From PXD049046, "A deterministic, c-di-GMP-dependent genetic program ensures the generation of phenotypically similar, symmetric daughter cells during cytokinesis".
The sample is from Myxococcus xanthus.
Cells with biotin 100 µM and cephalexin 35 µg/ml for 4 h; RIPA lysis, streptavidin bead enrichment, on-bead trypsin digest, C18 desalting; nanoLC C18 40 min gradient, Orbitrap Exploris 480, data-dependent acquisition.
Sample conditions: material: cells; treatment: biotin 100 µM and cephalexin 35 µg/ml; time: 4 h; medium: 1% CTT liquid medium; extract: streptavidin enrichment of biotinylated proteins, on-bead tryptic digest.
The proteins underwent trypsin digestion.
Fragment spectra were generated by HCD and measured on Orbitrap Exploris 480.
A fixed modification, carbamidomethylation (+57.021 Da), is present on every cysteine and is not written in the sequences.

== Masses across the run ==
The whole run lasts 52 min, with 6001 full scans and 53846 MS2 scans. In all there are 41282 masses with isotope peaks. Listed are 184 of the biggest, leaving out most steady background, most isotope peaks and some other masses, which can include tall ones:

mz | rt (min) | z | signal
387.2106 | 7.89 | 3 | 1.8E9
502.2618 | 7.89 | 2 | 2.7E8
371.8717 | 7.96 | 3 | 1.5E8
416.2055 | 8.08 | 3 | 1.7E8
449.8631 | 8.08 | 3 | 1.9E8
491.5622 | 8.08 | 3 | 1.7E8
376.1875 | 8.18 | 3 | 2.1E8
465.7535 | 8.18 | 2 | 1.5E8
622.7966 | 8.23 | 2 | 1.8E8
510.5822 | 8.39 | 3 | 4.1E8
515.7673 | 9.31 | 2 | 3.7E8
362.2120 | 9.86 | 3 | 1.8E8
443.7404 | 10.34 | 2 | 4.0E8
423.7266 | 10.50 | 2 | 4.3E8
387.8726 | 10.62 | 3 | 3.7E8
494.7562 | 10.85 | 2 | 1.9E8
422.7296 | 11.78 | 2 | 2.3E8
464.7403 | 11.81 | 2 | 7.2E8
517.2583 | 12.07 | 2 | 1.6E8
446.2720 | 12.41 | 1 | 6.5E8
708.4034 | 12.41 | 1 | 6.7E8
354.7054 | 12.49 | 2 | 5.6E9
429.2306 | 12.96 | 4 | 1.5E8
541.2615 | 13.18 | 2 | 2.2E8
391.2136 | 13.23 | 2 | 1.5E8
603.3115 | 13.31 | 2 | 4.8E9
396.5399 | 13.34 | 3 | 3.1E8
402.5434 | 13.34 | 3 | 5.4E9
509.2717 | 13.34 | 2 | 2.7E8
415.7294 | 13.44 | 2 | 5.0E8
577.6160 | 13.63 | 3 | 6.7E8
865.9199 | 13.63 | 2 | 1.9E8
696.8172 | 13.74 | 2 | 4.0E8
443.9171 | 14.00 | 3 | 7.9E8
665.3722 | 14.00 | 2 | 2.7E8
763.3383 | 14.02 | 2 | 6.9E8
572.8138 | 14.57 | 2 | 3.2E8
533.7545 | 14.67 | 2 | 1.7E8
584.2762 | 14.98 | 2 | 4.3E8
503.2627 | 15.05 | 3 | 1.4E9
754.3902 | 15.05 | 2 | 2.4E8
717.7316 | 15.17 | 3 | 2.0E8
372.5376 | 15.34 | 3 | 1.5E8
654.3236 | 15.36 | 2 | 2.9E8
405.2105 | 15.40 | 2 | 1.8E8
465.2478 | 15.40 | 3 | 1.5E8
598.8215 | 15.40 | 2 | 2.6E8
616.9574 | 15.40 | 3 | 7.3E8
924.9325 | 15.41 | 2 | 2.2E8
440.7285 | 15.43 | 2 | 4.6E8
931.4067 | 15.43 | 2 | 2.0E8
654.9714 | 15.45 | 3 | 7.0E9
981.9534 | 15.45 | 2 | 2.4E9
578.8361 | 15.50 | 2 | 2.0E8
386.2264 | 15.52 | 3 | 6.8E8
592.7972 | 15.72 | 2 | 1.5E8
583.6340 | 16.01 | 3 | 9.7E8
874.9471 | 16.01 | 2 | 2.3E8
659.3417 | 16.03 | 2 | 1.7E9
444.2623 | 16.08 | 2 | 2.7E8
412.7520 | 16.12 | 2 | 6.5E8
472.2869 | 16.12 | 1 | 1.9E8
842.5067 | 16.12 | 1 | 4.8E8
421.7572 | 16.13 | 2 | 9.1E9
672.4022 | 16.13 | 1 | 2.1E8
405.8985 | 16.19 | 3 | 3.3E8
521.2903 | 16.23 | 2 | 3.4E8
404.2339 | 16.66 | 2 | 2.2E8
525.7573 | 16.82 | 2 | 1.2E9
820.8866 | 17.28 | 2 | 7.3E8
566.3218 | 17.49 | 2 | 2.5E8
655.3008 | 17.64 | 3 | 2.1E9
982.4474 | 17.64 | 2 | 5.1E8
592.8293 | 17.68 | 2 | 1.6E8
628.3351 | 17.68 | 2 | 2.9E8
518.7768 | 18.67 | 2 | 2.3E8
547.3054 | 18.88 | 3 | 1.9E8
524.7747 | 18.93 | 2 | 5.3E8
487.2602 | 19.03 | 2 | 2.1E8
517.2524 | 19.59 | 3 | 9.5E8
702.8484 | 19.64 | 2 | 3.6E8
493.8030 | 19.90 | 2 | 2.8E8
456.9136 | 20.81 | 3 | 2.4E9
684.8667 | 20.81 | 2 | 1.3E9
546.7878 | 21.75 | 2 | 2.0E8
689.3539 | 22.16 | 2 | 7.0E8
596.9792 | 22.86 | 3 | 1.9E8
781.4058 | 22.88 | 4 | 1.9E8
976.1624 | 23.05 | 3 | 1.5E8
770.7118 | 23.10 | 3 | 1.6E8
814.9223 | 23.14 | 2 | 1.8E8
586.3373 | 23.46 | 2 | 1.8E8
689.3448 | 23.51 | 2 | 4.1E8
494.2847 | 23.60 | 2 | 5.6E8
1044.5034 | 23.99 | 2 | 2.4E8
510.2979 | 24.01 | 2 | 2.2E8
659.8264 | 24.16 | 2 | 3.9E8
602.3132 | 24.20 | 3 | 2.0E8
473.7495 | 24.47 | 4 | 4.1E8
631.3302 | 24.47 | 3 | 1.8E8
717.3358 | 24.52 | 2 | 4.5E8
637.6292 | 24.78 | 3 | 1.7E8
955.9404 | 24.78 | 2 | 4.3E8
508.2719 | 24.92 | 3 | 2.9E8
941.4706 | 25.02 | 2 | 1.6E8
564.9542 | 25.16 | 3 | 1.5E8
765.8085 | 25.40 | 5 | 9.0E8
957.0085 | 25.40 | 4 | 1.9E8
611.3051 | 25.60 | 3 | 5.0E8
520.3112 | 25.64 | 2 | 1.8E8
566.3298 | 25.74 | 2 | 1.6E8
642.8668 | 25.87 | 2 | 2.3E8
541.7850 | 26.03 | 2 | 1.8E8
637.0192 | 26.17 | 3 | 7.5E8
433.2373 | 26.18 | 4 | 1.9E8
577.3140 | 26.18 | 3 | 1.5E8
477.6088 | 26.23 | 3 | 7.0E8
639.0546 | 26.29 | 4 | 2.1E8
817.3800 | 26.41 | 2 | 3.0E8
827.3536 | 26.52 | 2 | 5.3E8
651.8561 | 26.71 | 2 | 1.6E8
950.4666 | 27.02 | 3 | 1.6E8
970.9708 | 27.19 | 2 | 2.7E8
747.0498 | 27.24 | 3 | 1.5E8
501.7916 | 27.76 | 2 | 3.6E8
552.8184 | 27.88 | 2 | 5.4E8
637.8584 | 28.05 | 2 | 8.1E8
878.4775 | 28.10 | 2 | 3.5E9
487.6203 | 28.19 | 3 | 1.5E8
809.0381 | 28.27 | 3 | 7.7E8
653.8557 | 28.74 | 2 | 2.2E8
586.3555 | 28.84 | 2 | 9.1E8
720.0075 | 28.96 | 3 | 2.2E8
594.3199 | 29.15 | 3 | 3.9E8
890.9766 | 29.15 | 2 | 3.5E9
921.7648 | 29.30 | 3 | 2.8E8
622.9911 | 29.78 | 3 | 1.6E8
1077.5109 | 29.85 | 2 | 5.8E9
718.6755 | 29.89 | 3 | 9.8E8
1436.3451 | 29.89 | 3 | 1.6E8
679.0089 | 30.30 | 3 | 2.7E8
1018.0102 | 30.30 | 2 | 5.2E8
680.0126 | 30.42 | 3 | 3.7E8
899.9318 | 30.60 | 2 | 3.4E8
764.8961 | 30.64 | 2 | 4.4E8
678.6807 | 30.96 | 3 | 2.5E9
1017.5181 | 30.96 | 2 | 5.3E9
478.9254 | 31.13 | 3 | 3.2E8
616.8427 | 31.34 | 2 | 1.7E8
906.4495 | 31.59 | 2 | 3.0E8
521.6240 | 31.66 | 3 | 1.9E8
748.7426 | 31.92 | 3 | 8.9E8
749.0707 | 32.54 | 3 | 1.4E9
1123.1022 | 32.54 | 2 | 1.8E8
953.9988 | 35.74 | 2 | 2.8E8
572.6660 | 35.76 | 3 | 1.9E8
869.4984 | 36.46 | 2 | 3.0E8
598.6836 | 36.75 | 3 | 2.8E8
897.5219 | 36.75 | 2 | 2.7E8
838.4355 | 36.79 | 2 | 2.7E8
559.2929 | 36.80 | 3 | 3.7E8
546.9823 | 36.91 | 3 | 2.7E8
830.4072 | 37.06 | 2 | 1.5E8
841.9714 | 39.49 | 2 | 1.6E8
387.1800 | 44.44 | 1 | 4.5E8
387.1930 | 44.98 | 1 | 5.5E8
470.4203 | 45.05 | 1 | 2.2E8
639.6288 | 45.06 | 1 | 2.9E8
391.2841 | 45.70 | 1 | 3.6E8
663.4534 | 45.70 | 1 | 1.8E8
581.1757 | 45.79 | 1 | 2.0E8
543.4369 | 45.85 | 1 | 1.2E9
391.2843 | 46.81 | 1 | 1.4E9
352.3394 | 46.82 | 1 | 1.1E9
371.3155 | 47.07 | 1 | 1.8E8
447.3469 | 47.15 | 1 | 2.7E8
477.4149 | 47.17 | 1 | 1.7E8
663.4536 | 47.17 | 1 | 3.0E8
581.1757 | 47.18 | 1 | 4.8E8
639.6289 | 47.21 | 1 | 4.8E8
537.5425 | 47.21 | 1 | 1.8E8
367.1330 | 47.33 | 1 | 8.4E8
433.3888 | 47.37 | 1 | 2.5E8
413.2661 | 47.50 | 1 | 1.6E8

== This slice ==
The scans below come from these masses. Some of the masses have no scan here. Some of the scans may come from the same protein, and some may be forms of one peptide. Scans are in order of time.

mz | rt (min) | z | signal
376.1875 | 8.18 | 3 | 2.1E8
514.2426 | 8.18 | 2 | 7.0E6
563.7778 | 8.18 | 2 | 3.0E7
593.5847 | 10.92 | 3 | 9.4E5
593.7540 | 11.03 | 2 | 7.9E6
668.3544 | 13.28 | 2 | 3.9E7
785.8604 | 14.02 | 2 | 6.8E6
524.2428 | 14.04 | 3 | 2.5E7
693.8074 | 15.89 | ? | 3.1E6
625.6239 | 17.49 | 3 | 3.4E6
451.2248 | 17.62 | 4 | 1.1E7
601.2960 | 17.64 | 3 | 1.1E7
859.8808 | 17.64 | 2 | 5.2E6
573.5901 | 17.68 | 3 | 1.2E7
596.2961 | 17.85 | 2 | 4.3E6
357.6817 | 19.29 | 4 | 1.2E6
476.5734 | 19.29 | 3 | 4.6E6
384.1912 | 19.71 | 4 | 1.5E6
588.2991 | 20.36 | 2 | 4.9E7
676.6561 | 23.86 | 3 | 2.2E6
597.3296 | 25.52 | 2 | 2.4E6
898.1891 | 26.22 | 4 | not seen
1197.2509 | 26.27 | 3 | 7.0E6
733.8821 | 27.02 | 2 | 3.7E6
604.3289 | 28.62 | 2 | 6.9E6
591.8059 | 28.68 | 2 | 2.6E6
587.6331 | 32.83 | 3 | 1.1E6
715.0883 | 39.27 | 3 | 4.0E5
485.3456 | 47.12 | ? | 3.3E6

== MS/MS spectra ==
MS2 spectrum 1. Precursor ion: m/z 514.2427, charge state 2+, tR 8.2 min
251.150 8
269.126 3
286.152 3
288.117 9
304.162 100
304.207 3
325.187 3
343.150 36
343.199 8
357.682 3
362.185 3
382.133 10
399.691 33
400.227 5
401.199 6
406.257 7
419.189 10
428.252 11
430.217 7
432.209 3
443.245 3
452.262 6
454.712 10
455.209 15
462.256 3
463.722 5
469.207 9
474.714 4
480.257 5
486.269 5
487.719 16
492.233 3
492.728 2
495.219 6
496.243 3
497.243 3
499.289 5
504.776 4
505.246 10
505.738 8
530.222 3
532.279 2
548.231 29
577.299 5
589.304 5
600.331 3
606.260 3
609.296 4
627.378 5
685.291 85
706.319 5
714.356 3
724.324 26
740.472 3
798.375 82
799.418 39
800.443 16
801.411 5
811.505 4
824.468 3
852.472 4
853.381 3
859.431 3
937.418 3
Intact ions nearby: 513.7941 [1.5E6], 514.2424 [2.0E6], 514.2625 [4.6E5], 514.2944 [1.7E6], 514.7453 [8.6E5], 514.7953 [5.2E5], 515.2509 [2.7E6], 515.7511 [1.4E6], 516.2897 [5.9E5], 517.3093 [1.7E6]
Best hit: TQLHEDER
Conf.: 0.99
Other contenders: none in contention
Protein: Molybdopterin oxidoreductase, iron-sulfur binding subunit (MXAN_6079, Q1CZF9)
Labelled peaks:
251.15: LH internal
286.15: y2-H2O
304.16: y2
325.19: b3-H2O
343.15: y5^2+
343.20: b3
382.13: HED internal
399.69: y6^2+
419.19: y3
452.26: a4
454.71: y7-H2O^2+
455.21: y7-NH3^2+
463.72: y7^2+
480.26: b4
495.22: LHED internal
530.22: y4-H2O
548.23: y4
609.30: b5
685.29: y5
706.32: b6-H2O
724.32: b6
798.38: y6

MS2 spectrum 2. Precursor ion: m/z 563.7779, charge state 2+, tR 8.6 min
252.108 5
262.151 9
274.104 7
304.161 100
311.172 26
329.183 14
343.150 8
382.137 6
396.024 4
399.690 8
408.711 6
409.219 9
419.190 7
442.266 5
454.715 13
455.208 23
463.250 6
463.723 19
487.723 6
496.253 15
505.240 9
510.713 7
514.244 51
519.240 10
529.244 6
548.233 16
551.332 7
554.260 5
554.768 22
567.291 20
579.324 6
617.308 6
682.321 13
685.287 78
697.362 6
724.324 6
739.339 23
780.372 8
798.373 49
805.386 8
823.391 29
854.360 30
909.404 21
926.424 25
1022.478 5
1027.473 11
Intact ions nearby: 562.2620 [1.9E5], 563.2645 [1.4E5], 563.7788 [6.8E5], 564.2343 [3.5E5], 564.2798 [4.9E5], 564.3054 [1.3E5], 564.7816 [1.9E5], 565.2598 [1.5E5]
Compared with scan 1, the neutral mass is about 99.07 Da heavier. The two peak together, so the shorter may have broken off the longer in the ion source. Shared peaks include scan 1's y2, y3, y4, y5, y5^2+, y6, y6^2+ and y7^2+. Shifted by that mass: that scan's b3 to 442.27 (b4 here), b4 to 579.32 (b5 here), b6 to 823.39 (b7 here).
Best hit: VTQLHEDER
Conf.: 0.99
Other contenders: none in contention
Protein: Molybdopterin oxidoreductase, iron-sulfur binding subunit (MXAN_6079, Q1CZF9)
Labelled peaks:
304.16: y2
311.17: b3-H2O
329.18: b3
343.15: y5^2+
382.14: HED internal
399.69: y6^2+
419.19: y3
442.27: b4
454.72: y7-H2O^2+
455.21: y7-NH3^2+
463.72: y7^2+
505.24: y8-H2O^2+
514.24: y8^2+
548.23: y4
551.33: a5
554.77: prec-H2O^2+
579.32: b5
685.29: y5
780.37: y6-H2O
798.37: y6
805.39: b7-H2O
823.39: b7
909.40: y7-NH3
926.42: y7
1027.47: y8

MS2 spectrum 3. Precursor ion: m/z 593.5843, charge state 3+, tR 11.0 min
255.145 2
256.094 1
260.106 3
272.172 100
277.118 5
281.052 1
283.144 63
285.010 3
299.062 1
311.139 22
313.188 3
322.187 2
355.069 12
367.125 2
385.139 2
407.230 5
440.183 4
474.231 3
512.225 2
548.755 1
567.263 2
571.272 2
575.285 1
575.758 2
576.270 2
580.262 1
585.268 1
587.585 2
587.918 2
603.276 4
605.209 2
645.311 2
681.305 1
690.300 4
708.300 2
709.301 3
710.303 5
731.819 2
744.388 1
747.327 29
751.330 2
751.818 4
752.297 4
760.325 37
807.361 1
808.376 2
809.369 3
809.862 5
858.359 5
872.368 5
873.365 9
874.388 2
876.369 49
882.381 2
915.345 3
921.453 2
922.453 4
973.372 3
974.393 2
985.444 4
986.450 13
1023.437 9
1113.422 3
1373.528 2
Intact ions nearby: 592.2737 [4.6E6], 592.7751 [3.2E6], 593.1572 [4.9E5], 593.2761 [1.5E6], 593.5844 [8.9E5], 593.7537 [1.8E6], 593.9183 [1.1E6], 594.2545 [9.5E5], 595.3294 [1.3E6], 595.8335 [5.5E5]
Best hit: CVGTRYCSNNCPYK
Conf.: 0.90
Other contenders: none in contention
Protein: Molybdopterin oxidoreductase, iron-sulfur binding subunit (MXAN_6079, Q1CZF9)
Labelled peaks:
260.11: b2
407.23: y3
440.18: b7-H2O^2+
567.26: y4
587.59: prec-H2O^3+
587.92: prec-NH3^3+
681.31: y5
731.82: y11^2+
751.33: y12-H2O^2+
751.82: y12-NH3^2+
760.33: y12^2+
809.86: y13^2+
882.38: y7
Apparently also in the isolation window: YFEGSESDPR, charge 2, m/z 593.75; its peaks: y2 272.17, b2 311.14, y4 474.23, y5 603.28, y7 747.33, y8 876.37, b8 915.35, y9 1023.44

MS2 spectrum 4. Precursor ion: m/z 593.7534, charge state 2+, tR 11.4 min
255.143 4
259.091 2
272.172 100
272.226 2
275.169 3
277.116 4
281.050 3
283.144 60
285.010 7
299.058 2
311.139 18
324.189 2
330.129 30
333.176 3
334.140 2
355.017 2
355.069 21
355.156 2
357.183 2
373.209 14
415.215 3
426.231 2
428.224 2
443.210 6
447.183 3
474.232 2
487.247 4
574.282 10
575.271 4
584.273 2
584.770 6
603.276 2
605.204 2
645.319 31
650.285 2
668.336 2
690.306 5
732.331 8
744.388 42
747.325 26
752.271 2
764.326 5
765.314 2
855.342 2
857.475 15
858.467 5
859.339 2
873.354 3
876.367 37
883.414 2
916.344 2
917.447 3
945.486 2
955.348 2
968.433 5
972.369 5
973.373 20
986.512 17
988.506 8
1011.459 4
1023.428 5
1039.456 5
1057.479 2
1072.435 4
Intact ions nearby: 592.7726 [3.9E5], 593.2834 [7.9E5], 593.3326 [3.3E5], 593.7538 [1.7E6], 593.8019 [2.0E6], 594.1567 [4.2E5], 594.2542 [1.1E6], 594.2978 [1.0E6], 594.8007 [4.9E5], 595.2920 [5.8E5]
Best hit: YFEGSESDPR
Conf.: 0.99
Other contenders: none in contention
Protein: Molybdopterin oxidoreductase, iron-sulfur binding subunit (MXAN_6079, Q1CZF9)
Labelled peaks:
255.14: y2-NH3
272.17: y2
277.12: FE internal
283.14: a2
311.14: b2
334.14: FEG internal
474.23: y4
603.28: y5
690.31: y6
747.33: y7
859.34: y8-NH3
876.37: y8
1023.43: y9

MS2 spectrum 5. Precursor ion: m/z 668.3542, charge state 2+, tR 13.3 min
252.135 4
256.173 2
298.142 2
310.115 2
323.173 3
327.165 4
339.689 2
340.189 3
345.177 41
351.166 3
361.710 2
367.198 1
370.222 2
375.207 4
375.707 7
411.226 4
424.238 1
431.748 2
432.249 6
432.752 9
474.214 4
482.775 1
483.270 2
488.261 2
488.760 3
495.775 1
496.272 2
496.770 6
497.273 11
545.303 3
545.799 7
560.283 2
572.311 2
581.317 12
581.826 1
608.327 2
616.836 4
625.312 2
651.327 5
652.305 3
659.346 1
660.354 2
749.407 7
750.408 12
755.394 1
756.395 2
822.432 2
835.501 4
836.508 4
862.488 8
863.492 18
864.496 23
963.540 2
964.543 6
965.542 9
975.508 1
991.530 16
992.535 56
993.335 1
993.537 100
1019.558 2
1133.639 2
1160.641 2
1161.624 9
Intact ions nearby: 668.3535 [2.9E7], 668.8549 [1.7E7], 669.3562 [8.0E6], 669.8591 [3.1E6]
Best hit: VRNPNPALEPAAS
Conf.: 0.99
Other contenders: none in contention
Protein: Molybdopterin oxidoreductase, iron-sulfur binding subunit (MXAN_6079, Q1CZF9)
Labelled peaks:
256.17: b2
298.14: EPA internal
327.17: y4-H2O
339.69: b6^2+
340.19: LEP internal
345.18: y4
370.22: b3
375.21: b7^2+
411.23: PALE internal
431.75: b8^2+
474.21: y5
496.27: b9^2+
581.32: b5
659.35: prec-H2O^2+
660.35: b6-H2O
749.41: b7
755.39: y8
862.49: b8
963.54: a9
991.53: b9

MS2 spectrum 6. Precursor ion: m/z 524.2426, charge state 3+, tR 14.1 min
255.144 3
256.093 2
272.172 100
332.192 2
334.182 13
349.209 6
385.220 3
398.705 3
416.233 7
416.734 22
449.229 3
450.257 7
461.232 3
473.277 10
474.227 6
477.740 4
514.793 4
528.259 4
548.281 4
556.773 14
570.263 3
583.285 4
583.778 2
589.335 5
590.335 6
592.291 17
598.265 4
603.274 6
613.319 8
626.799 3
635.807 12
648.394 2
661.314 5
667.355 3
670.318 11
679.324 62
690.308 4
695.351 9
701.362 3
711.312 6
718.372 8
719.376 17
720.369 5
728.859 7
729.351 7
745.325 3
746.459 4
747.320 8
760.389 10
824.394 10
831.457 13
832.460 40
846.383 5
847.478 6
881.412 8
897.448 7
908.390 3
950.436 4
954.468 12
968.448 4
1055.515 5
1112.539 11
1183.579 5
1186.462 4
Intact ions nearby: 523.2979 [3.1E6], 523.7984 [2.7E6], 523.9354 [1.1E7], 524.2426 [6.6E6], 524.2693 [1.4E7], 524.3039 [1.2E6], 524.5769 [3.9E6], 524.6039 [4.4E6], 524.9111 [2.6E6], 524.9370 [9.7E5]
Compared with scan 4, this peptide measures about 384.21 Da heavier. The peaks in common include that scan's y2, y4, y5, y6 and y7. Moved by the same mass: that scan's b2 to 695.35 (b5 here).
Best hit: IDRYFEGSESDPR
Conf.: 0.99
Other contenders: none in contention
Protein: Molybdopterin oxidoreductase, iron-sulfur binding subunit (MXAN_6079, Q1CZF9)
Labelled peaks:
255.14: y2-NH3
272.17: y2
385.22: b3
474.23: y4
548.28: b4
603.27: y5
667.36: a5
690.31: y6
695.35: b5
747.32: y7
824.39: b6
881.41: b7
950.44: b8-H2O
968.45: b8

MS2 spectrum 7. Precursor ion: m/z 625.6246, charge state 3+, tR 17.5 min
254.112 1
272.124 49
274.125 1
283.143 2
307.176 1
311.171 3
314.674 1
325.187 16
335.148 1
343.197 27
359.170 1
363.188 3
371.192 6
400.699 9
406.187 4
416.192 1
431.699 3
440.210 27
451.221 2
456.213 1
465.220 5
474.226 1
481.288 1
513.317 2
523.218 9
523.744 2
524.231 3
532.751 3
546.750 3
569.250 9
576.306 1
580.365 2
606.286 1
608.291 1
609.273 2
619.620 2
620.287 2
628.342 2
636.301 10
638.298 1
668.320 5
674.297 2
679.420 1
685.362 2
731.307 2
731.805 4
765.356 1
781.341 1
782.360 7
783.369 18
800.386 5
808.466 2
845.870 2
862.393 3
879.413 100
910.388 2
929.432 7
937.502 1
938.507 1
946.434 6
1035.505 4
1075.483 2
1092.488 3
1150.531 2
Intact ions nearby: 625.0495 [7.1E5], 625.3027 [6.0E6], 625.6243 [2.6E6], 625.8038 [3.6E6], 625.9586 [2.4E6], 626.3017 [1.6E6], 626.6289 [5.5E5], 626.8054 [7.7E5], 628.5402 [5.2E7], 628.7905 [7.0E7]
Best hit: RKVEDGDEYFICSEK
Conf.: 0.99
Other contenders: none in contention
Protein: FHA domain-containing protein (HNV28_29340, A0A7Y4IN86)
Labelled peaks:
314.67: b5^2+
363.19: y3
400.70: b7^2+
456.21: b8-H2O^2+
465.22: b8^2+
513.32: b4
523.22: y4
546.75: b9^2+
619.62: prec-H2O^3+
620.29: b10^2+
628.34: b5
636.30: y5
668.32: b11-NH3^2+
685.36: b6
765.36: y6-H2O
783.37: y6
800.39: b7
929.43: b8
946.43: y7
1075.48: y8
1092.49: b9
Apparently also in the isolation window: VDGVPNVYACR, charge 2, m/z 625.30; its peaks: b3 272.12, y2 335.15, b4 371.19, y3 406.19, y4 569.25, y6 782.36, y7 879.41, y9 1035.51, y10 1150.53

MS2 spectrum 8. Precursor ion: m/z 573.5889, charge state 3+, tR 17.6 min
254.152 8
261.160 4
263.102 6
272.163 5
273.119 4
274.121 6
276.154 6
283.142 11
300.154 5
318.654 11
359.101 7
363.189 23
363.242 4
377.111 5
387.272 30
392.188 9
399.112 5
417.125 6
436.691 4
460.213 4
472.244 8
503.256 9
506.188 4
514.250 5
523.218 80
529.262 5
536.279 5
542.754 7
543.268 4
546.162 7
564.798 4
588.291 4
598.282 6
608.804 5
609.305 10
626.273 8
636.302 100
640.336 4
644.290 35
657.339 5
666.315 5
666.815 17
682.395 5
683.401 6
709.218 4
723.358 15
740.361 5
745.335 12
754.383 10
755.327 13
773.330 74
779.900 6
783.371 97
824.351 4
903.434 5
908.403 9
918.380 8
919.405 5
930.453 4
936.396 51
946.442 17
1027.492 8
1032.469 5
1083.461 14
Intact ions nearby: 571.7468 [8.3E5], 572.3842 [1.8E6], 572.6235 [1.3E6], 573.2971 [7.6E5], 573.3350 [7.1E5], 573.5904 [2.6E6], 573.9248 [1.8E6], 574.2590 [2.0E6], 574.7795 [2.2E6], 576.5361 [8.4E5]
Against scan 7, this peptide measures about 156.11 Da lighter. Shared peaks include scan 7's y3, y4, y5, y6 and y7. Moved by the same mass: scan 7's b5 to 472.24 (b4 here), b6 to 529.26 (b5 here), b7 to 644.29 (b6 here), b8 to 773.33 (b7 here), b9 to 936.40 (b8 here).
Best hit: KVEDGDEYFICSEK
Conf.: 0.99
Other contenders: none in contention
Protein: FHA domain-containing protein (HNV28_29340, A0A7Y4IN86)
Labelled peaks:
261.16: FI internal
274.12: IC internal
276.15: y2
318.65: y5^2+
359.10: CSE-H2O internal
363.19: y3
377.11: CSE internal
392.19: y6^2+
417.13: EDGD internal
472.24: b4
506.19: y4-NH3
523.22: y4
529.26: b5
626.27: b6-H2O
636.30: y5
644.29: b6
745.34: a7
755.33: b7-H2O
773.33: b7
783.37: y6
908.40: a8
918.38: b8-H2O
936.40: b8
946.44: y7
1083.46: b9

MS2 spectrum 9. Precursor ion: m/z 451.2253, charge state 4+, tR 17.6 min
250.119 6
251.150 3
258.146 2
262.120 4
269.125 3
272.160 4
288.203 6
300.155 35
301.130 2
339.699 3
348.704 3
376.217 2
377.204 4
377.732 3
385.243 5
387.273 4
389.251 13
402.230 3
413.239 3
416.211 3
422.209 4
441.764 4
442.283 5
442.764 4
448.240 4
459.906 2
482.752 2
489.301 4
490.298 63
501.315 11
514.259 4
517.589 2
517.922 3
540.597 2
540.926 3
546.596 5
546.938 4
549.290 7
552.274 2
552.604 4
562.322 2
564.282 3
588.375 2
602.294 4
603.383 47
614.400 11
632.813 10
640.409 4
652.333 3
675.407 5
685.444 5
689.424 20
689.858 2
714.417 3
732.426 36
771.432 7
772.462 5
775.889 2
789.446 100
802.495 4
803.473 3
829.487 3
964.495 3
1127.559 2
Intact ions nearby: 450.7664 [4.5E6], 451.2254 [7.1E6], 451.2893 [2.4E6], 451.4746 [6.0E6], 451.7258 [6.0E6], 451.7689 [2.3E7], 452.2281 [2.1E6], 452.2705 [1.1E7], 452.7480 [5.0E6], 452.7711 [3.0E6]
Best hit: FNYLHYTADKTATEK
Conf.: 0.90
Other contenders: none in contention
Protein: Molybdopterin oxidoreductase, iron-sulfur binding subunit (MXAN_6079, Q1CZF9)
Labelled peaks:
258.15: y2-H2O
262.12: b2
377.20: y3
422.21: y11^3+
448.24: y4
459.91: y12^3+
482.75: y9^2+
514.26: y13^3+
549.29: y5
552.27: y14^3+
552.60: y14^3+ 13C
564.28: y10^2+
632.81: y11^2+
964.50: y9
1127.56: y10
Apparently also in the isolation window: LGEITTLR, charge 2, m/z 451.77; its peaks: y2 288.20, b3 300.16, y3 389.25, b4 413.24, y4 490.30, y5 603.38, y6 732.43, y7 789.45

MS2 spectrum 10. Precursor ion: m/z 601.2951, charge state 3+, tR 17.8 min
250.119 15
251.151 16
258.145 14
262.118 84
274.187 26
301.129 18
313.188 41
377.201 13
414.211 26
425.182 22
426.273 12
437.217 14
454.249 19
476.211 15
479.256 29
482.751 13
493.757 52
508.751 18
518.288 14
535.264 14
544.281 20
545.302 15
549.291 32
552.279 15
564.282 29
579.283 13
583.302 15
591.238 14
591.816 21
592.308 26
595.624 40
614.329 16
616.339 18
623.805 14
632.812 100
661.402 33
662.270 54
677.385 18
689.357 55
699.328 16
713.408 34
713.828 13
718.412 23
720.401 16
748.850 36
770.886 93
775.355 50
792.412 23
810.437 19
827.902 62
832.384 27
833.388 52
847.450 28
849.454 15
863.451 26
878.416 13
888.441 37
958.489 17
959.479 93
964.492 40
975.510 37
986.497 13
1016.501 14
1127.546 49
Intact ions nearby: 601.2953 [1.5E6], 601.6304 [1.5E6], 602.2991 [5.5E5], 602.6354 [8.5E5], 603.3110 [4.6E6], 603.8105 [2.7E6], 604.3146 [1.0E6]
The same neutral mass as scan 9, in a different charge state and at about the same time. The peaks in common include that scan's b2, y3, y5, y9, y9^2+, y10, y10^2+ and y11^2+.
Best hit: FNYLHYTADKTATEK
Conf.: 0.99
Other contenders: none in contention
Protein: Molybdopterin oxidoreductase, iron-sulfur binding subunit (MXAN_6079, Q1CZF9)
Labelled peaks:
258.15: y2-H2O
262.12: b2
377.20: y3
414.21: YLH internal
425.18: b3
482.75: y9^2+
549.29: y5
564.28: y10^2+
595.62: prec-NH3^3+
623.81: y11-H2O^2+
632.81: y11^2+
677.39: y6
689.36: y12^2+
770.89: y13^2+
792.41: y7
827.90: y14^2+
863.45: y8
964.49: y9
1127.55: y10
Apparently also in the isolation window: LQALLADEDGR, charge 2, m/z 600.81; its peaks: b3 313.19, b4 426.27, y4 476.21, y5 591.24, y6 662.27, y7 775.36, y8 888.44, y9 959.48

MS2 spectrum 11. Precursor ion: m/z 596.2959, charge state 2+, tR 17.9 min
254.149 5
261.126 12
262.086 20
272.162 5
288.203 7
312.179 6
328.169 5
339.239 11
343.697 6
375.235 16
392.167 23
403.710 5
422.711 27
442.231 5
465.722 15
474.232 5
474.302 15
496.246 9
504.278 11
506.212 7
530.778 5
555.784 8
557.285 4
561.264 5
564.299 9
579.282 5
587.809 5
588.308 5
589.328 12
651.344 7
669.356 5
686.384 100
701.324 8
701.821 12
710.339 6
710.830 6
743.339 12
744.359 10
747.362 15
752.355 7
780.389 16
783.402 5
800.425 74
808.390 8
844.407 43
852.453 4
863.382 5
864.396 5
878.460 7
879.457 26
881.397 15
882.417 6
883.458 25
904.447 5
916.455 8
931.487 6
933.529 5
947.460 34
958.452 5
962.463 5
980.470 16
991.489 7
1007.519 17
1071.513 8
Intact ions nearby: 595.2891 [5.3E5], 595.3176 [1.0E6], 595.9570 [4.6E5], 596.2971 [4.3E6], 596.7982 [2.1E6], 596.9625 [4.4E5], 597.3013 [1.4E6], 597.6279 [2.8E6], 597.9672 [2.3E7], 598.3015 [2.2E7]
Best hit: MLM(ox)NPDVTVR
Conf.: 0.95
Other contenders: none in contention
Protein: Molybdopterin oxidoreductase, iron-sulfur binding subunit (MXAN_6079, Q1CZF9)
Labelled peaks:
328.17: b3-CH4SO
343.70: y6^2+
375.24: y3
392.17: b3
465.72: y8-NH3^2+
474.23: y8^2+
474.30: y4
506.21: b4
530.78: y9^2+
564.30: prec-CH4SO^2+
589.33: y5
669.36: y6-NH3
686.38: y6
783.40: y7-NH3
800.43: y7
883.46: y8-CH4SO
947.46: y8

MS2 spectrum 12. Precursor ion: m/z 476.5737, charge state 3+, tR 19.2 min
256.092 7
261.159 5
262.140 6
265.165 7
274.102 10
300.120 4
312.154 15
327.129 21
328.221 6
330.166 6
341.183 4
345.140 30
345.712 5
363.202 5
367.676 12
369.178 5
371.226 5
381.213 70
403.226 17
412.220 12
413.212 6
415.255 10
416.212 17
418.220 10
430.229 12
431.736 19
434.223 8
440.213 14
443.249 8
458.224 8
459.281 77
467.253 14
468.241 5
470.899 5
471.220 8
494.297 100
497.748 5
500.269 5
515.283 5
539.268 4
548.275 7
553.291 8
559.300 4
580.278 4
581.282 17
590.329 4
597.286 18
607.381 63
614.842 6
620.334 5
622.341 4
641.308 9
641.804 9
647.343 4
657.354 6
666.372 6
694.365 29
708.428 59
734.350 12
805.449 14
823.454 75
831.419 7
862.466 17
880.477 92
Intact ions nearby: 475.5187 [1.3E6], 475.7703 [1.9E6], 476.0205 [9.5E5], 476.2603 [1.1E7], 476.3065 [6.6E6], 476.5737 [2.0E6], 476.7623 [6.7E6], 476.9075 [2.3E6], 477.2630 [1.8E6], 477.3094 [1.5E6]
Best hit: RFNYLHYTADK
Conf.: 0.99
Other contenders: none in contention
Protein: Molybdopterin oxidoreductase, iron-sulfur binding subunit (MXAN_6079, Q1CZF9)
Labelled peaks:
262.14: y2
367.68: y6^2+
416.21: b6^2+
418.22: b3
434.22: y4
470.90: prec-NH3^3+
497.75: b7^2+
539.27: b8-H2O^2+
548.28: b8^2+
553.29: a4
581.28: b4
597.29: y5
641.31: b10^2+
641.80: b10^2+ 13C
666.37: a5
694.37: b5
734.35: y6
831.42: b6
Apparently also in the isolation window: AGDTILFSK, charge 2, m/z 476.26; its peaks: b4 345.14, y3 381.21, b5 458.22, y4 494.30, y5 607.38, y6 708.43, y7 823.45, y8 880.48

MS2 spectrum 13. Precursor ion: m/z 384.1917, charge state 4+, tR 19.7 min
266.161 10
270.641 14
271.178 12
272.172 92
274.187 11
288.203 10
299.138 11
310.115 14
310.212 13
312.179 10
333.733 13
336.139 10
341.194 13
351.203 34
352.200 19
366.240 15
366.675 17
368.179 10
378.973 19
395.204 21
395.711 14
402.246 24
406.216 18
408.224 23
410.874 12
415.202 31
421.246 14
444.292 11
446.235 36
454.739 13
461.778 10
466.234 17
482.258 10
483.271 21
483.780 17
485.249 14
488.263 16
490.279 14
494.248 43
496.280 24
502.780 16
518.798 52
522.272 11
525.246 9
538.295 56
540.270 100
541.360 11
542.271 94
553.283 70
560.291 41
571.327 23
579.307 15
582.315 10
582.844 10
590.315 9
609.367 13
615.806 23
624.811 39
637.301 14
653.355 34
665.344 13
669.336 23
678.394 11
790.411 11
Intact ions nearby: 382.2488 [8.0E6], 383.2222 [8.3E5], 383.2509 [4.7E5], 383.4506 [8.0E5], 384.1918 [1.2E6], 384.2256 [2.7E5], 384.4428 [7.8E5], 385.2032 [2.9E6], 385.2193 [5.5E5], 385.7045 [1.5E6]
Best hit: IGDEDLTHLPMHR
Conf.: 0.99
Other contenders: none in contention
Protein: Lipopolysaccharide export system ATP-binding protein LptB (BHS09_05450, A0AAE6FWL0)
Labelled peaks:
270.64: y4^2+
312.18: y2
352.20: LTH internal
395.71: y6^2+
446.24: y7^2+
502.78: y8^2+
540.27: y4
560.29: y9^2+
615.81: y10-H2O^2+
624.81: y10^2+
653.36: y5
790.41: y6

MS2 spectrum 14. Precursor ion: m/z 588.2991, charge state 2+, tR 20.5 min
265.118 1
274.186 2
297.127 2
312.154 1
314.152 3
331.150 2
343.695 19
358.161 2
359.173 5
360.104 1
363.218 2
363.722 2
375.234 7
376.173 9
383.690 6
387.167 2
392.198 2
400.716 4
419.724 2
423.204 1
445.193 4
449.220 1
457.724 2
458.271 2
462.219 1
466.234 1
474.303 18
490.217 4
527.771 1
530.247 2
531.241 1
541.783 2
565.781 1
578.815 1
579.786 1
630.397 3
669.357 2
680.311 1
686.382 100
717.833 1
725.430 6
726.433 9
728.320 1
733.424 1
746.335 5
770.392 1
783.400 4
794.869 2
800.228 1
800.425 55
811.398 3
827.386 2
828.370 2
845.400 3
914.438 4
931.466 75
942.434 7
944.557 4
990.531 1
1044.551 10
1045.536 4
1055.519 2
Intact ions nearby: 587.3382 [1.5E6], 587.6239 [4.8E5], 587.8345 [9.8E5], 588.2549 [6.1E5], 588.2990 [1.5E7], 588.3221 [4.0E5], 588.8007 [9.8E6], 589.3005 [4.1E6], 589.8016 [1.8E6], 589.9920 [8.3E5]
Against scan 11, the neutral mass is about 15.99 Da lighter. Recurring here: scan 11's y3, y4, y6, y6^2+ and y7. Shifted by that mass, divided by the ion's charge: scan 11's b3 to 376.17, b4 to 490.22, y8 to 931.47, y8^2+ to 466.23.
Best hit: MLMNPDVTVR
Conf.: 0.99
Other contenders: none in contention
Protein: Molybdopterin oxidoreductase, iron-sulfur binding subunit (MXAN_6079, Q1CZF9)
Labelled peaks:
274.19: y2
312.15: PDV internal
343.70: y6^2+
358.16: b3-H2O
359.17: LMN internal
375.23: y3
376.17: b3
400.72: y7^2+
457.72: y8-NH3^2+
462.22: a4
466.23: y8^2+
474.30: y4
490.22: b4
579.79: prec-NH3^2+
669.36: y6-NH3
686.38: y6
783.40: y7-NH3
800.43: y7
914.44: y8-NH3
931.47: y8
1044.55: y9

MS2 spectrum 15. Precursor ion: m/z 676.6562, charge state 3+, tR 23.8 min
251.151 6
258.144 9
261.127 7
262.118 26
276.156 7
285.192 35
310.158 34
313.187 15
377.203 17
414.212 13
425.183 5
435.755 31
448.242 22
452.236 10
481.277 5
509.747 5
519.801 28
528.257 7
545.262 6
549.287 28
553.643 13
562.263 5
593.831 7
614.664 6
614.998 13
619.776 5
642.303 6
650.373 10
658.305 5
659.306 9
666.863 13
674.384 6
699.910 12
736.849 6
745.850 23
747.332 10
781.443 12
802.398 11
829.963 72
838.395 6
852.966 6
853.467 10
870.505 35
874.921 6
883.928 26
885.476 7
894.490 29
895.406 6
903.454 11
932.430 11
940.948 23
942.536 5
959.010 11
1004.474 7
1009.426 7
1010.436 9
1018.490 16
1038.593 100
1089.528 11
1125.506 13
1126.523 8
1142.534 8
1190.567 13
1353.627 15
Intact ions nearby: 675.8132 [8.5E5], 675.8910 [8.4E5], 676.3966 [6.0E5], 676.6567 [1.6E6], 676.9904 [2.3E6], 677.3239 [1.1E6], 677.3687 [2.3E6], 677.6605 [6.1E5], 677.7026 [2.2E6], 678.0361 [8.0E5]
Against scan 9, this peptide measures about 226.07 Da heavier. Shared peaks include that scan's b2, y3, y4 and y5. Shifted by that mass, divided by the ion's charge: scan 9's y9 to 1190.57, y10 to 1353.63, y11^2+ to 745.85.
Best hit: FNYLHYTADK(bio)TATEK
Conf.: 0.90
Other contenders: none in contention
Protein: Molybdopterin oxidoreductase, iron-sulfur binding subunit (MXAN_6079, Q1CZF9)
Labelled peaks:
258.14: y2-H2O
262.12: b2
276.16: y2
377.20: y3
414.21: YLH internal
425.18: b3
448.24: y4
452.24: y6^2+
509.75: y7^2+
528.26: NYLH internal
545.26: y8^2+
549.29: y5
658.31: b5-NH3
736.85: y11-H2O^2+
745.85: y11^2+
802.40: y12^2+
838.40: b6
874.92: y13-H2O^2+
883.93: y13^2+
903.45: y6
932.43: b14-H2O^2+
940.95: y14^2+
1018.49: y7
1089.53: y8
1125.51: b9
1190.57: y9
1353.63: y10

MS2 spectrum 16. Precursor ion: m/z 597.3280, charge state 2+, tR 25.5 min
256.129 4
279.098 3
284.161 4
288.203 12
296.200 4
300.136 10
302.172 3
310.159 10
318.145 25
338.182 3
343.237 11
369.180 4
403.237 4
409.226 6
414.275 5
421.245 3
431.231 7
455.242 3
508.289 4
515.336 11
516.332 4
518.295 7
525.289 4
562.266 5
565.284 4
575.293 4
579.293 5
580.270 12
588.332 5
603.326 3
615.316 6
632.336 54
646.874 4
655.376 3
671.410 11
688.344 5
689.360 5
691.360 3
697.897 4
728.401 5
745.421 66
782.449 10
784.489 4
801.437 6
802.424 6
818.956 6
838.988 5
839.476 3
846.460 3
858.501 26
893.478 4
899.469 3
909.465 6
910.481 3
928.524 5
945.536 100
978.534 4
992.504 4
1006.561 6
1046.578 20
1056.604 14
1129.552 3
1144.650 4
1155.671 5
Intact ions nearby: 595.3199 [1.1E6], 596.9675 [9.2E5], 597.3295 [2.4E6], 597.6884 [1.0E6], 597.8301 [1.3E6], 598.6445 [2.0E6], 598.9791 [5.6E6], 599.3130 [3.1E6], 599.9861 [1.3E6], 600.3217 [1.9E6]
Best hit: FTSLLNTELR
Conf.: 0.99
Other contenders: none in contention
Protein: Insulinase family protein (HNV28_16655, A0A7Y4IIK2)
Labelled peaks:
284.16: TSL-H2O internal
288.20: y2
302.17: TSL internal
318.15: b3-H2O
421.25: y7-NH3^2+
431.23: b4-H2O
518.30: y4
632.34: y5
745.42: y6
858.50: y7
945.54: y8
1046.58: y9

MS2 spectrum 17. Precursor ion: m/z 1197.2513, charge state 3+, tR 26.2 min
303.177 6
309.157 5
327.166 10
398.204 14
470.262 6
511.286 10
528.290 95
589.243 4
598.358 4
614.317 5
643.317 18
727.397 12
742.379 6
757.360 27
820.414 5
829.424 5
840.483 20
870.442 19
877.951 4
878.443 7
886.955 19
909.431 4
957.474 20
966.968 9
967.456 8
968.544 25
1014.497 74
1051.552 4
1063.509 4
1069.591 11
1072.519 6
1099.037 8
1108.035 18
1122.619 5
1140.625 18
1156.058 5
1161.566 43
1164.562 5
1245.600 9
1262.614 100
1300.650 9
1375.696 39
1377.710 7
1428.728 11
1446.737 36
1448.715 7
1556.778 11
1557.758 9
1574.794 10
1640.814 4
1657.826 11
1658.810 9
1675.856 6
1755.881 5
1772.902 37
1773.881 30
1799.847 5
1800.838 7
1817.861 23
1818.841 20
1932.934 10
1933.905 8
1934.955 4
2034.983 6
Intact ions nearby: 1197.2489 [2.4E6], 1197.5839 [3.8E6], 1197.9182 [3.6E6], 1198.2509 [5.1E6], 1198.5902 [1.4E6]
Best hit: LINEKELQTACQQTCPTQAITFGSLNDPQQR
Conf.: 0.99
Other contenders: none in contention
Protein: Molybdopterin oxidoreductase, iron-sulfur binding subunit (MXAN_6079, Q1CZF9)
Labelled peaks:
303.18: y2
309.16: PTQ-H2O internal
327.17: PTQ internal
398.20: PTQA internal
470.26: b4
511.29: PTQAI internal
528.29: y4
598.36: b5
643.32: y5
727.40: b6
757.36: y6
820.41: b14-H2O^2+
829.42: b14^2+
840.48: b7
870.44: y7
877.95: y16-H2O^2+
878.44: y16-NH3^2+
886.96: y16^2+
909.43: b15^2+
957.47: y8
966.97: y17^2+
968.54: b8
1014.50: y9
1063.51: b18-H2O^2+
1069.59: b9
1072.52: b18^2+
1099.04: b19-H2O^2+
1108.04: b19^2+
1122.62: b10-H2O
1140.63: b10
1156.06: b20-NH3^2+
1161.57: y10
1164.56: b20^2+
1245.60: y11-NH3
1262.61: y11
1300.65: b11
1375.70: y12
1428.73: b12
1446.74: y13
1556.78: b13
1557.76: y14-NH3
1574.79: y14
1640.81: b14-NH3
1657.83: b14
1658.81: y15-NH3
1675.86: y15
1755.88: y16-NH3
1772.90: y16
1799.85: b15-H2O
1800.84: b15-NH3
1817.86: b15
1932.93: y17

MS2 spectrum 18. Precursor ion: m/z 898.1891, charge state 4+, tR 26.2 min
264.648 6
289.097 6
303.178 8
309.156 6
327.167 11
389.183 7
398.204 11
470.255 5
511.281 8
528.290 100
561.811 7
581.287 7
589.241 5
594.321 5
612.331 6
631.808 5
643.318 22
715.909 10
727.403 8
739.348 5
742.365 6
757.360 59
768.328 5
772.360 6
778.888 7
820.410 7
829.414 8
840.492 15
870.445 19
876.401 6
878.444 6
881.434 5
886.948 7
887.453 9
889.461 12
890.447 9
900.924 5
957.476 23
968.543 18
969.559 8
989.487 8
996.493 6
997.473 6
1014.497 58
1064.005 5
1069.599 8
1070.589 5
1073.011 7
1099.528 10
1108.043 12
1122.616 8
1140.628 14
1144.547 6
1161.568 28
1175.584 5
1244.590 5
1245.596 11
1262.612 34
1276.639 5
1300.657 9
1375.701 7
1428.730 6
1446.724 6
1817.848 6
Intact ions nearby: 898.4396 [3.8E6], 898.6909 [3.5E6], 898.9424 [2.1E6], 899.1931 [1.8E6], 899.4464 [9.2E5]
The same neutral mass as scan 17, at another charge and at about the same time. Shared peaks include that scan's y7, y8, y9, y10, y11, y12, y13 and y16^2+.
Best hit: LINEKELQTACQQTCPTQAITFGSLNDPQQR
Conf.: 0.99
Other contenders: none in contention
Protein: Molybdopterin oxidoreductase, iron-sulfur binding subunit (MXAN_6079, Q1CZF9)
Labelled peaks:
264.65: y4^2+
289.10: CQ internal
303.18: y2
309.16: PTQ-H2O internal
327.17: PTQ internal
398.20: PTQA internal
528.29: y4
561.81: b10-H2O^2+
581.29: y10^2+
631.81: y11^2+
643.32: y5
727.40: b6
739.35: y6-H2O
757.36: y6
778.89: b13^2+
820.41: b14-H2O^2+
829.41: b14^2+
840.49: b7
870.45: y7
878.44: y16-NH3^2+
886.95: y16^2+
887.45: y16^2+ 13C
900.92: b15-NH3^2+
957.48: y8
968.54: b8
996.49: y9-H2O
997.47: y9-NH3
1014.50: y9
1064.01: b18-NH3^2+
1069.60: b9
1073.01: y19-NH3^2+
1099.53: b19-NH3^2+
1122.62: b10-H2O
1140.63: b10
1144.55: y10-NH3
1161.57: y10
1245.60: y11-NH3
1262.61: y11
1300.66: b11
1375.70: y12
1428.73: b12
1446.72: y13
1817.85: b15

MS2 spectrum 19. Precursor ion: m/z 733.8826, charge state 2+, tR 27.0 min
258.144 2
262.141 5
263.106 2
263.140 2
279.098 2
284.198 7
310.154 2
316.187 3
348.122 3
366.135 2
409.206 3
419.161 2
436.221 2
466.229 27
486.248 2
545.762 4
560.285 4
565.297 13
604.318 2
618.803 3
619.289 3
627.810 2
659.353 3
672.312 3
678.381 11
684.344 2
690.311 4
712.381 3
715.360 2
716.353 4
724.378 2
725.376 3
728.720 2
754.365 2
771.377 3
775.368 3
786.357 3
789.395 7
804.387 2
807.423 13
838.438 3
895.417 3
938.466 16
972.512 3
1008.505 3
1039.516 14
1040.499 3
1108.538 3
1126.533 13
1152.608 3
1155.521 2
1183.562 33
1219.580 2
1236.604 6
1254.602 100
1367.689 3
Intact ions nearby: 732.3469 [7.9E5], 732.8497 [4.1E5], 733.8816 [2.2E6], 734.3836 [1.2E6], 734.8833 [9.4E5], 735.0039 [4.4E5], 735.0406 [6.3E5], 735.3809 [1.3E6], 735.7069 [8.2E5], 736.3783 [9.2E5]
Best hit: VIAGSTMELVGFDK
Conf.: 0.99
Other contenders: none in contention
Protein: Glycine oxidase ThiO (BHS09_20830, A0AAE6KTJ2)
Labelled peaks:
262.14: y2
284.20: b3
409.21: y3
466.23: y4
565.30: y5
618.80: y12-H2O^2+
619.29: y12-NH3^2+
627.81: y12^2+
678.38: y6
684.34: y13^2+
725.38: prec-NH3^2+
771.38: b8-H2O
789.40: b8
807.42: y7
938.47: y8
1039.52: y9
1108.54: y10-H2O
1126.53: y10
1183.56: y11
1236.60: y12-H2O
1254.60: y12
1367.69: y13

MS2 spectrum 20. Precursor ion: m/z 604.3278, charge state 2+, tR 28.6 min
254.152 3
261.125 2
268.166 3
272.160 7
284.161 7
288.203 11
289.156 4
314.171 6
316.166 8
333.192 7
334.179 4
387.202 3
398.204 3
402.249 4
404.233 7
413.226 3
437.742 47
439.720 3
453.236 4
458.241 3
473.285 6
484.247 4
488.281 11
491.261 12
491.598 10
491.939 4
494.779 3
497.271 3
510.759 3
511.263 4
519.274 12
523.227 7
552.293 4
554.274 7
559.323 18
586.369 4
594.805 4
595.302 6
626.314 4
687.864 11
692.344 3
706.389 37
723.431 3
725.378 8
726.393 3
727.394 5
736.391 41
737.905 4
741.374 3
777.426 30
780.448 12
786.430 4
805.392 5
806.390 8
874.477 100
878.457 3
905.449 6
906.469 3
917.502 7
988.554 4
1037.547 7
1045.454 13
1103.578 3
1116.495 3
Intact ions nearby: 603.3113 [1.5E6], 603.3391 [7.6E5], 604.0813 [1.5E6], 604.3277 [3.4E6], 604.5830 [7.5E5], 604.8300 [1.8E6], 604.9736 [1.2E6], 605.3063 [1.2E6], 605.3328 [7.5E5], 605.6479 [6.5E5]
Best hit: GLYPAFAAELR
Conf.: 0.99
Other contenders: none in contention
Protein: Glycine oxidase ThiO (BHS09_20830, A0AAE6KTJ2)
Labelled peaks:
261.13: YP internal
288.20: y2
314.17: AEL internal
316.17: b3-H2O
334.18: b3
387.20: PAFA internal
437.74: y8^2+
458.24: PAFAA internal
488.28: y4
510.76: y9-NH3^2+
511.26: y9-NH3^2+ 13C
519.27: y9^2+
559.32: y5
706.39: y6
777.43: y7
874.48: y8
1037.55: y9

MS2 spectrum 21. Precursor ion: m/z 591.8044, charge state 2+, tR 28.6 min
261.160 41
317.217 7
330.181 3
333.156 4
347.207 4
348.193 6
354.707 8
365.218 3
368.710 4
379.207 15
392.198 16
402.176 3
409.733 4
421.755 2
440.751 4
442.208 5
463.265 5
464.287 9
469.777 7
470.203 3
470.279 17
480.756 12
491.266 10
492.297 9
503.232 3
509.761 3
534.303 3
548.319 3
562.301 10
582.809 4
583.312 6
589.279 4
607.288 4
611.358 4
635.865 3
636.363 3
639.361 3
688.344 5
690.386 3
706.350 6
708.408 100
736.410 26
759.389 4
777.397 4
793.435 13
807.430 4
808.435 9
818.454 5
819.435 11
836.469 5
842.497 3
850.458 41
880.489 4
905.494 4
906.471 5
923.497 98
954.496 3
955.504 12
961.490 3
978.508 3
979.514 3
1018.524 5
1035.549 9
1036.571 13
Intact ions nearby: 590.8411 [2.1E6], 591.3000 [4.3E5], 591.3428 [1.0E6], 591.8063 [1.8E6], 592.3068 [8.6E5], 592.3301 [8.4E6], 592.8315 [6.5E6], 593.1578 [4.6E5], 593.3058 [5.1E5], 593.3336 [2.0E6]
Best hit: FGQGGPFLFGR
Conf.: 0.99
Other contenders: none in contention
Protein: Glutathione S-transferase family protein (HNV28_31510, A0A7Y4MU38)
Labelled peaks:
333.16: b3
368.71: y6^2+
379.21: y3
492.30: y4
509.76: y10-NH3^2+
562.30: PFLFG internal
582.81: prec-H2O^2+
639.36: y5
736.41: y6
793.44: y7
850.46: y8
961.49: y9-NH3
978.51: y9
979.51: y9 13C
1035.55: y10
Apparently also in the isolation window: FLSQPFFVAK, charge 2, m/z 592.33; its peaks: b2 261.16, y3 317.22, b3 348.19, y4 464.29, y5 611.36, y6 708.41, y7 836.47, y8 923.50

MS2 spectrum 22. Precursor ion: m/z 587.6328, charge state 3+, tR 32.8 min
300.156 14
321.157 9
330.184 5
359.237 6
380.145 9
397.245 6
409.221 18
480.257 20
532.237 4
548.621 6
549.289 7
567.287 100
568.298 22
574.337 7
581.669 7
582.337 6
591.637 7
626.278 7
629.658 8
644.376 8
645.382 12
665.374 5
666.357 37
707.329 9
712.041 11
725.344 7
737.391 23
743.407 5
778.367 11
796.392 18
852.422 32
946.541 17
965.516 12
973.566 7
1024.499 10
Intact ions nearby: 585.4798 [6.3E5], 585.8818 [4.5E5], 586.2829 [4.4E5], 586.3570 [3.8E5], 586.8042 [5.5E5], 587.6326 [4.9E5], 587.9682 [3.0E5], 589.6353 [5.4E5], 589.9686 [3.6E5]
Best hit: FVTYDVALDAVSAAYR
Conf.: 0.99
Other contenders: none in contention
Protein: Glutathione S-transferase family protein (HNV28_31510, A0A7Y4MU38)
Labelled peaks:
300.16: ALD internal
321.16: y2-NH3
330.18: b3-H2O
380.15: TYD internal
409.22: y3
480.26: y4
567.29: y5
568.30: y11^2+
626.28: b5
666.36: y6
707.33: b6-H2O
725.34: b6
737.39: y7
778.37: b7-H2O
796.39: b7
852.42: y8
965.52: y9
1024.50: b9

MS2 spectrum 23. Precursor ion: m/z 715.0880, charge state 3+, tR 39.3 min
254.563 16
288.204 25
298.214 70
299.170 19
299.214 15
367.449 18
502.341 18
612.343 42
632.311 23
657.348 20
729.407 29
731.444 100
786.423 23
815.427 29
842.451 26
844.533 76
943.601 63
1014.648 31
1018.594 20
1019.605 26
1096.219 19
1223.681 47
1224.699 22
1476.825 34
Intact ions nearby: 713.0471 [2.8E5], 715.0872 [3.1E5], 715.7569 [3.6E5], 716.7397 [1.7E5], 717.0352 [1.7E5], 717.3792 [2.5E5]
Best hit: AILVGTLPYNSAVLTQTLLR
Conf.: 0.90
Other contenders: none in contention
Protein: Glycosyl transferase family 2 (BHS09_05340, A0AAE6KQV6)
Labelled peaks:
288.20: y2
298.21: b3
502.34: y4
632.31: PYNSAV internal
729.41: y13-H2O^2+
731.44: y6
844.53: y7
943.60: y8
1014.65: y9

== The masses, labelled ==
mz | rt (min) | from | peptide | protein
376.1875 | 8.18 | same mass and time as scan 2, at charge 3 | VTQLHEDER | Molybdopterin oxidoreductase, iron-sulfur binding subunit (Q1CZF9)
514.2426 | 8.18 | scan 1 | TQLHEDER | Molybdopterin oxidoreductase, iron-sulfur binding subunit (Q1CZF9)
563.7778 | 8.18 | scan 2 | VTQLHEDER | Molybdopterin oxidoreductase, iron-sulfur binding subunit (Q1CZF9)
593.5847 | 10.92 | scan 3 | CVGTRYCSNNCPYK | Molybdopterin oxidoreductase, iron-sulfur binding subunit (Q1CZF9)
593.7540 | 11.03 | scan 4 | YFEGSESDPR | Molybdopterin oxidoreductase, iron-sulfur binding subunit (Q1CZF9)
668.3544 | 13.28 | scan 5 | VRNPNPALEPAAS | Molybdopterin oxidoreductase, iron-sulfur binding subunit (Q1CZF9)
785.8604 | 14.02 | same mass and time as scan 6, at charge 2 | IDRYFEGSESDPR | Molybdopterin oxidoreductase, iron-sulfur binding subunit (Q1CZF9)
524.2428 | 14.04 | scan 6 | IDRYFEGSESDPR | Molybdopterin oxidoreductase, iron-sulfur binding subunit (Q1CZF9)
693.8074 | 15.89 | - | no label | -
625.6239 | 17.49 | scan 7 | RKVEDGDEYFICSEK | FHA domain-containing protein (A0A7Y4IN86)
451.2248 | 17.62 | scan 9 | FNYLHYTADKTATEK | Molybdopterin oxidoreductase, iron-sulfur binding subunit (Q1CZF9)
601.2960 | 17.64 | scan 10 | FNYLHYTADKTATEK | Molybdopterin oxidoreductase, iron-sulfur binding subunit (Q1CZF9)
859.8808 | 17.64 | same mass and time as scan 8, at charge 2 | KVEDGDEYFICSEK | FHA domain-containing protein (A0A7Y4IN86)
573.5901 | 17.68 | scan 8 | KVEDGDEYFICSEK | FHA domain-containing protein (A0A7Y4IN86)
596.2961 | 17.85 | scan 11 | MLM(ox)NPDVTVR | Molybdopterin oxidoreductase, iron-sulfur binding subunit (Q1CZF9)
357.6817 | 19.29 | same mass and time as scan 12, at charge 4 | RFNYLHYTADK | Molybdopterin oxidoreductase, iron-sulfur binding subunit (Q1CZF9)
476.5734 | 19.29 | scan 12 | RFNYLHYTADK | Molybdopterin oxidoreductase, iron-sulfur binding subunit (Q1CZF9)
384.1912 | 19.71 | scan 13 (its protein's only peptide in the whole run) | IGDEDLTHLPMHR | Lipopolysaccharide export system ATP-binding protein LptB (A0AAE6FWL0) (rests on one peptide)
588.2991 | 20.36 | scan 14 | MLMNPDVTVR | Molybdopterin oxidoreductase, iron-sulfur binding subunit (Q1CZF9)
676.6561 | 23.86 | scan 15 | FNYLHYTADK(bio)TATEK | Molybdopterin oxidoreductase, iron-sulfur binding subunit (Q1CZF9)
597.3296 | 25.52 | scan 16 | FTSLLNTELR | Insulinase family protein (A0A7Y4IIK2)
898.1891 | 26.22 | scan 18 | LINEKELQTACQQTCPTQAITFGSLNDPQQR | Molybdopterin oxidoreductase, iron-sulfur binding subunit (Q1CZF9)
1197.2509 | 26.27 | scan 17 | LINEKELQTACQQTCPTQAITFGSLNDPQQR | Molybdopterin oxidoreductase, iron-sulfur binding subunit (Q1CZF9)
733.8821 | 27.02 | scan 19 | VIAGSTMELVGFDK | Glycine oxidase ThiO (A0AAE6KTJ2)
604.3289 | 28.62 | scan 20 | GLYPAFAAELR | Glycine oxidase ThiO (A0AAE6KTJ2)
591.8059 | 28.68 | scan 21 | FGQGGPFLFGR | Glutathione S-transferase family protein (A0A7Y4MU38)
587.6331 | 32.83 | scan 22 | FVTYDVALDAVSAAYR | Glutathione S-transferase family protein (A0A7Y4MU38)
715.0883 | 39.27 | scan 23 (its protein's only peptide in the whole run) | AILVGTLPYNSAVLTQTLLR | Glycosyl transferase family 2 (A0AAE6KQV6) (rests on one peptide)
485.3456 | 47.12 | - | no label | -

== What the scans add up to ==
- Scans 1, 2, 3, 4, 5, 6, 9, 10, 11, 12, 14, 15, 17 and 18: 10 peptides of Molybdopterin oxidoreductase, iron-sulfur binding subunit (MXAN_6079, Q1CZF9). These scans cover residues 864-876, 916-929, 932-957, 985-1024 and 1044-1056 of its 1064 residues.
- Scans 7 and 8: 2 peptides of FHA domain-containing protein (HNV28_29340, A0A7Y4IN86). These scans cover residues 266-280 of its 286 residues.
- Scans 19 and 20: 2 peptides of Glycine oxidase ThiO (BHS09_20830, A0AAE6KTJ2). These scans cover residues 70-80 and 259-272 of its 372 residues.
- Scans 21 and 22: 2 peptides of Glutathione S-transferase family protein (HNV28_31510, A0A7Y4MU38). These scans cover residues 149-159 and 174-189 of its 215 residues.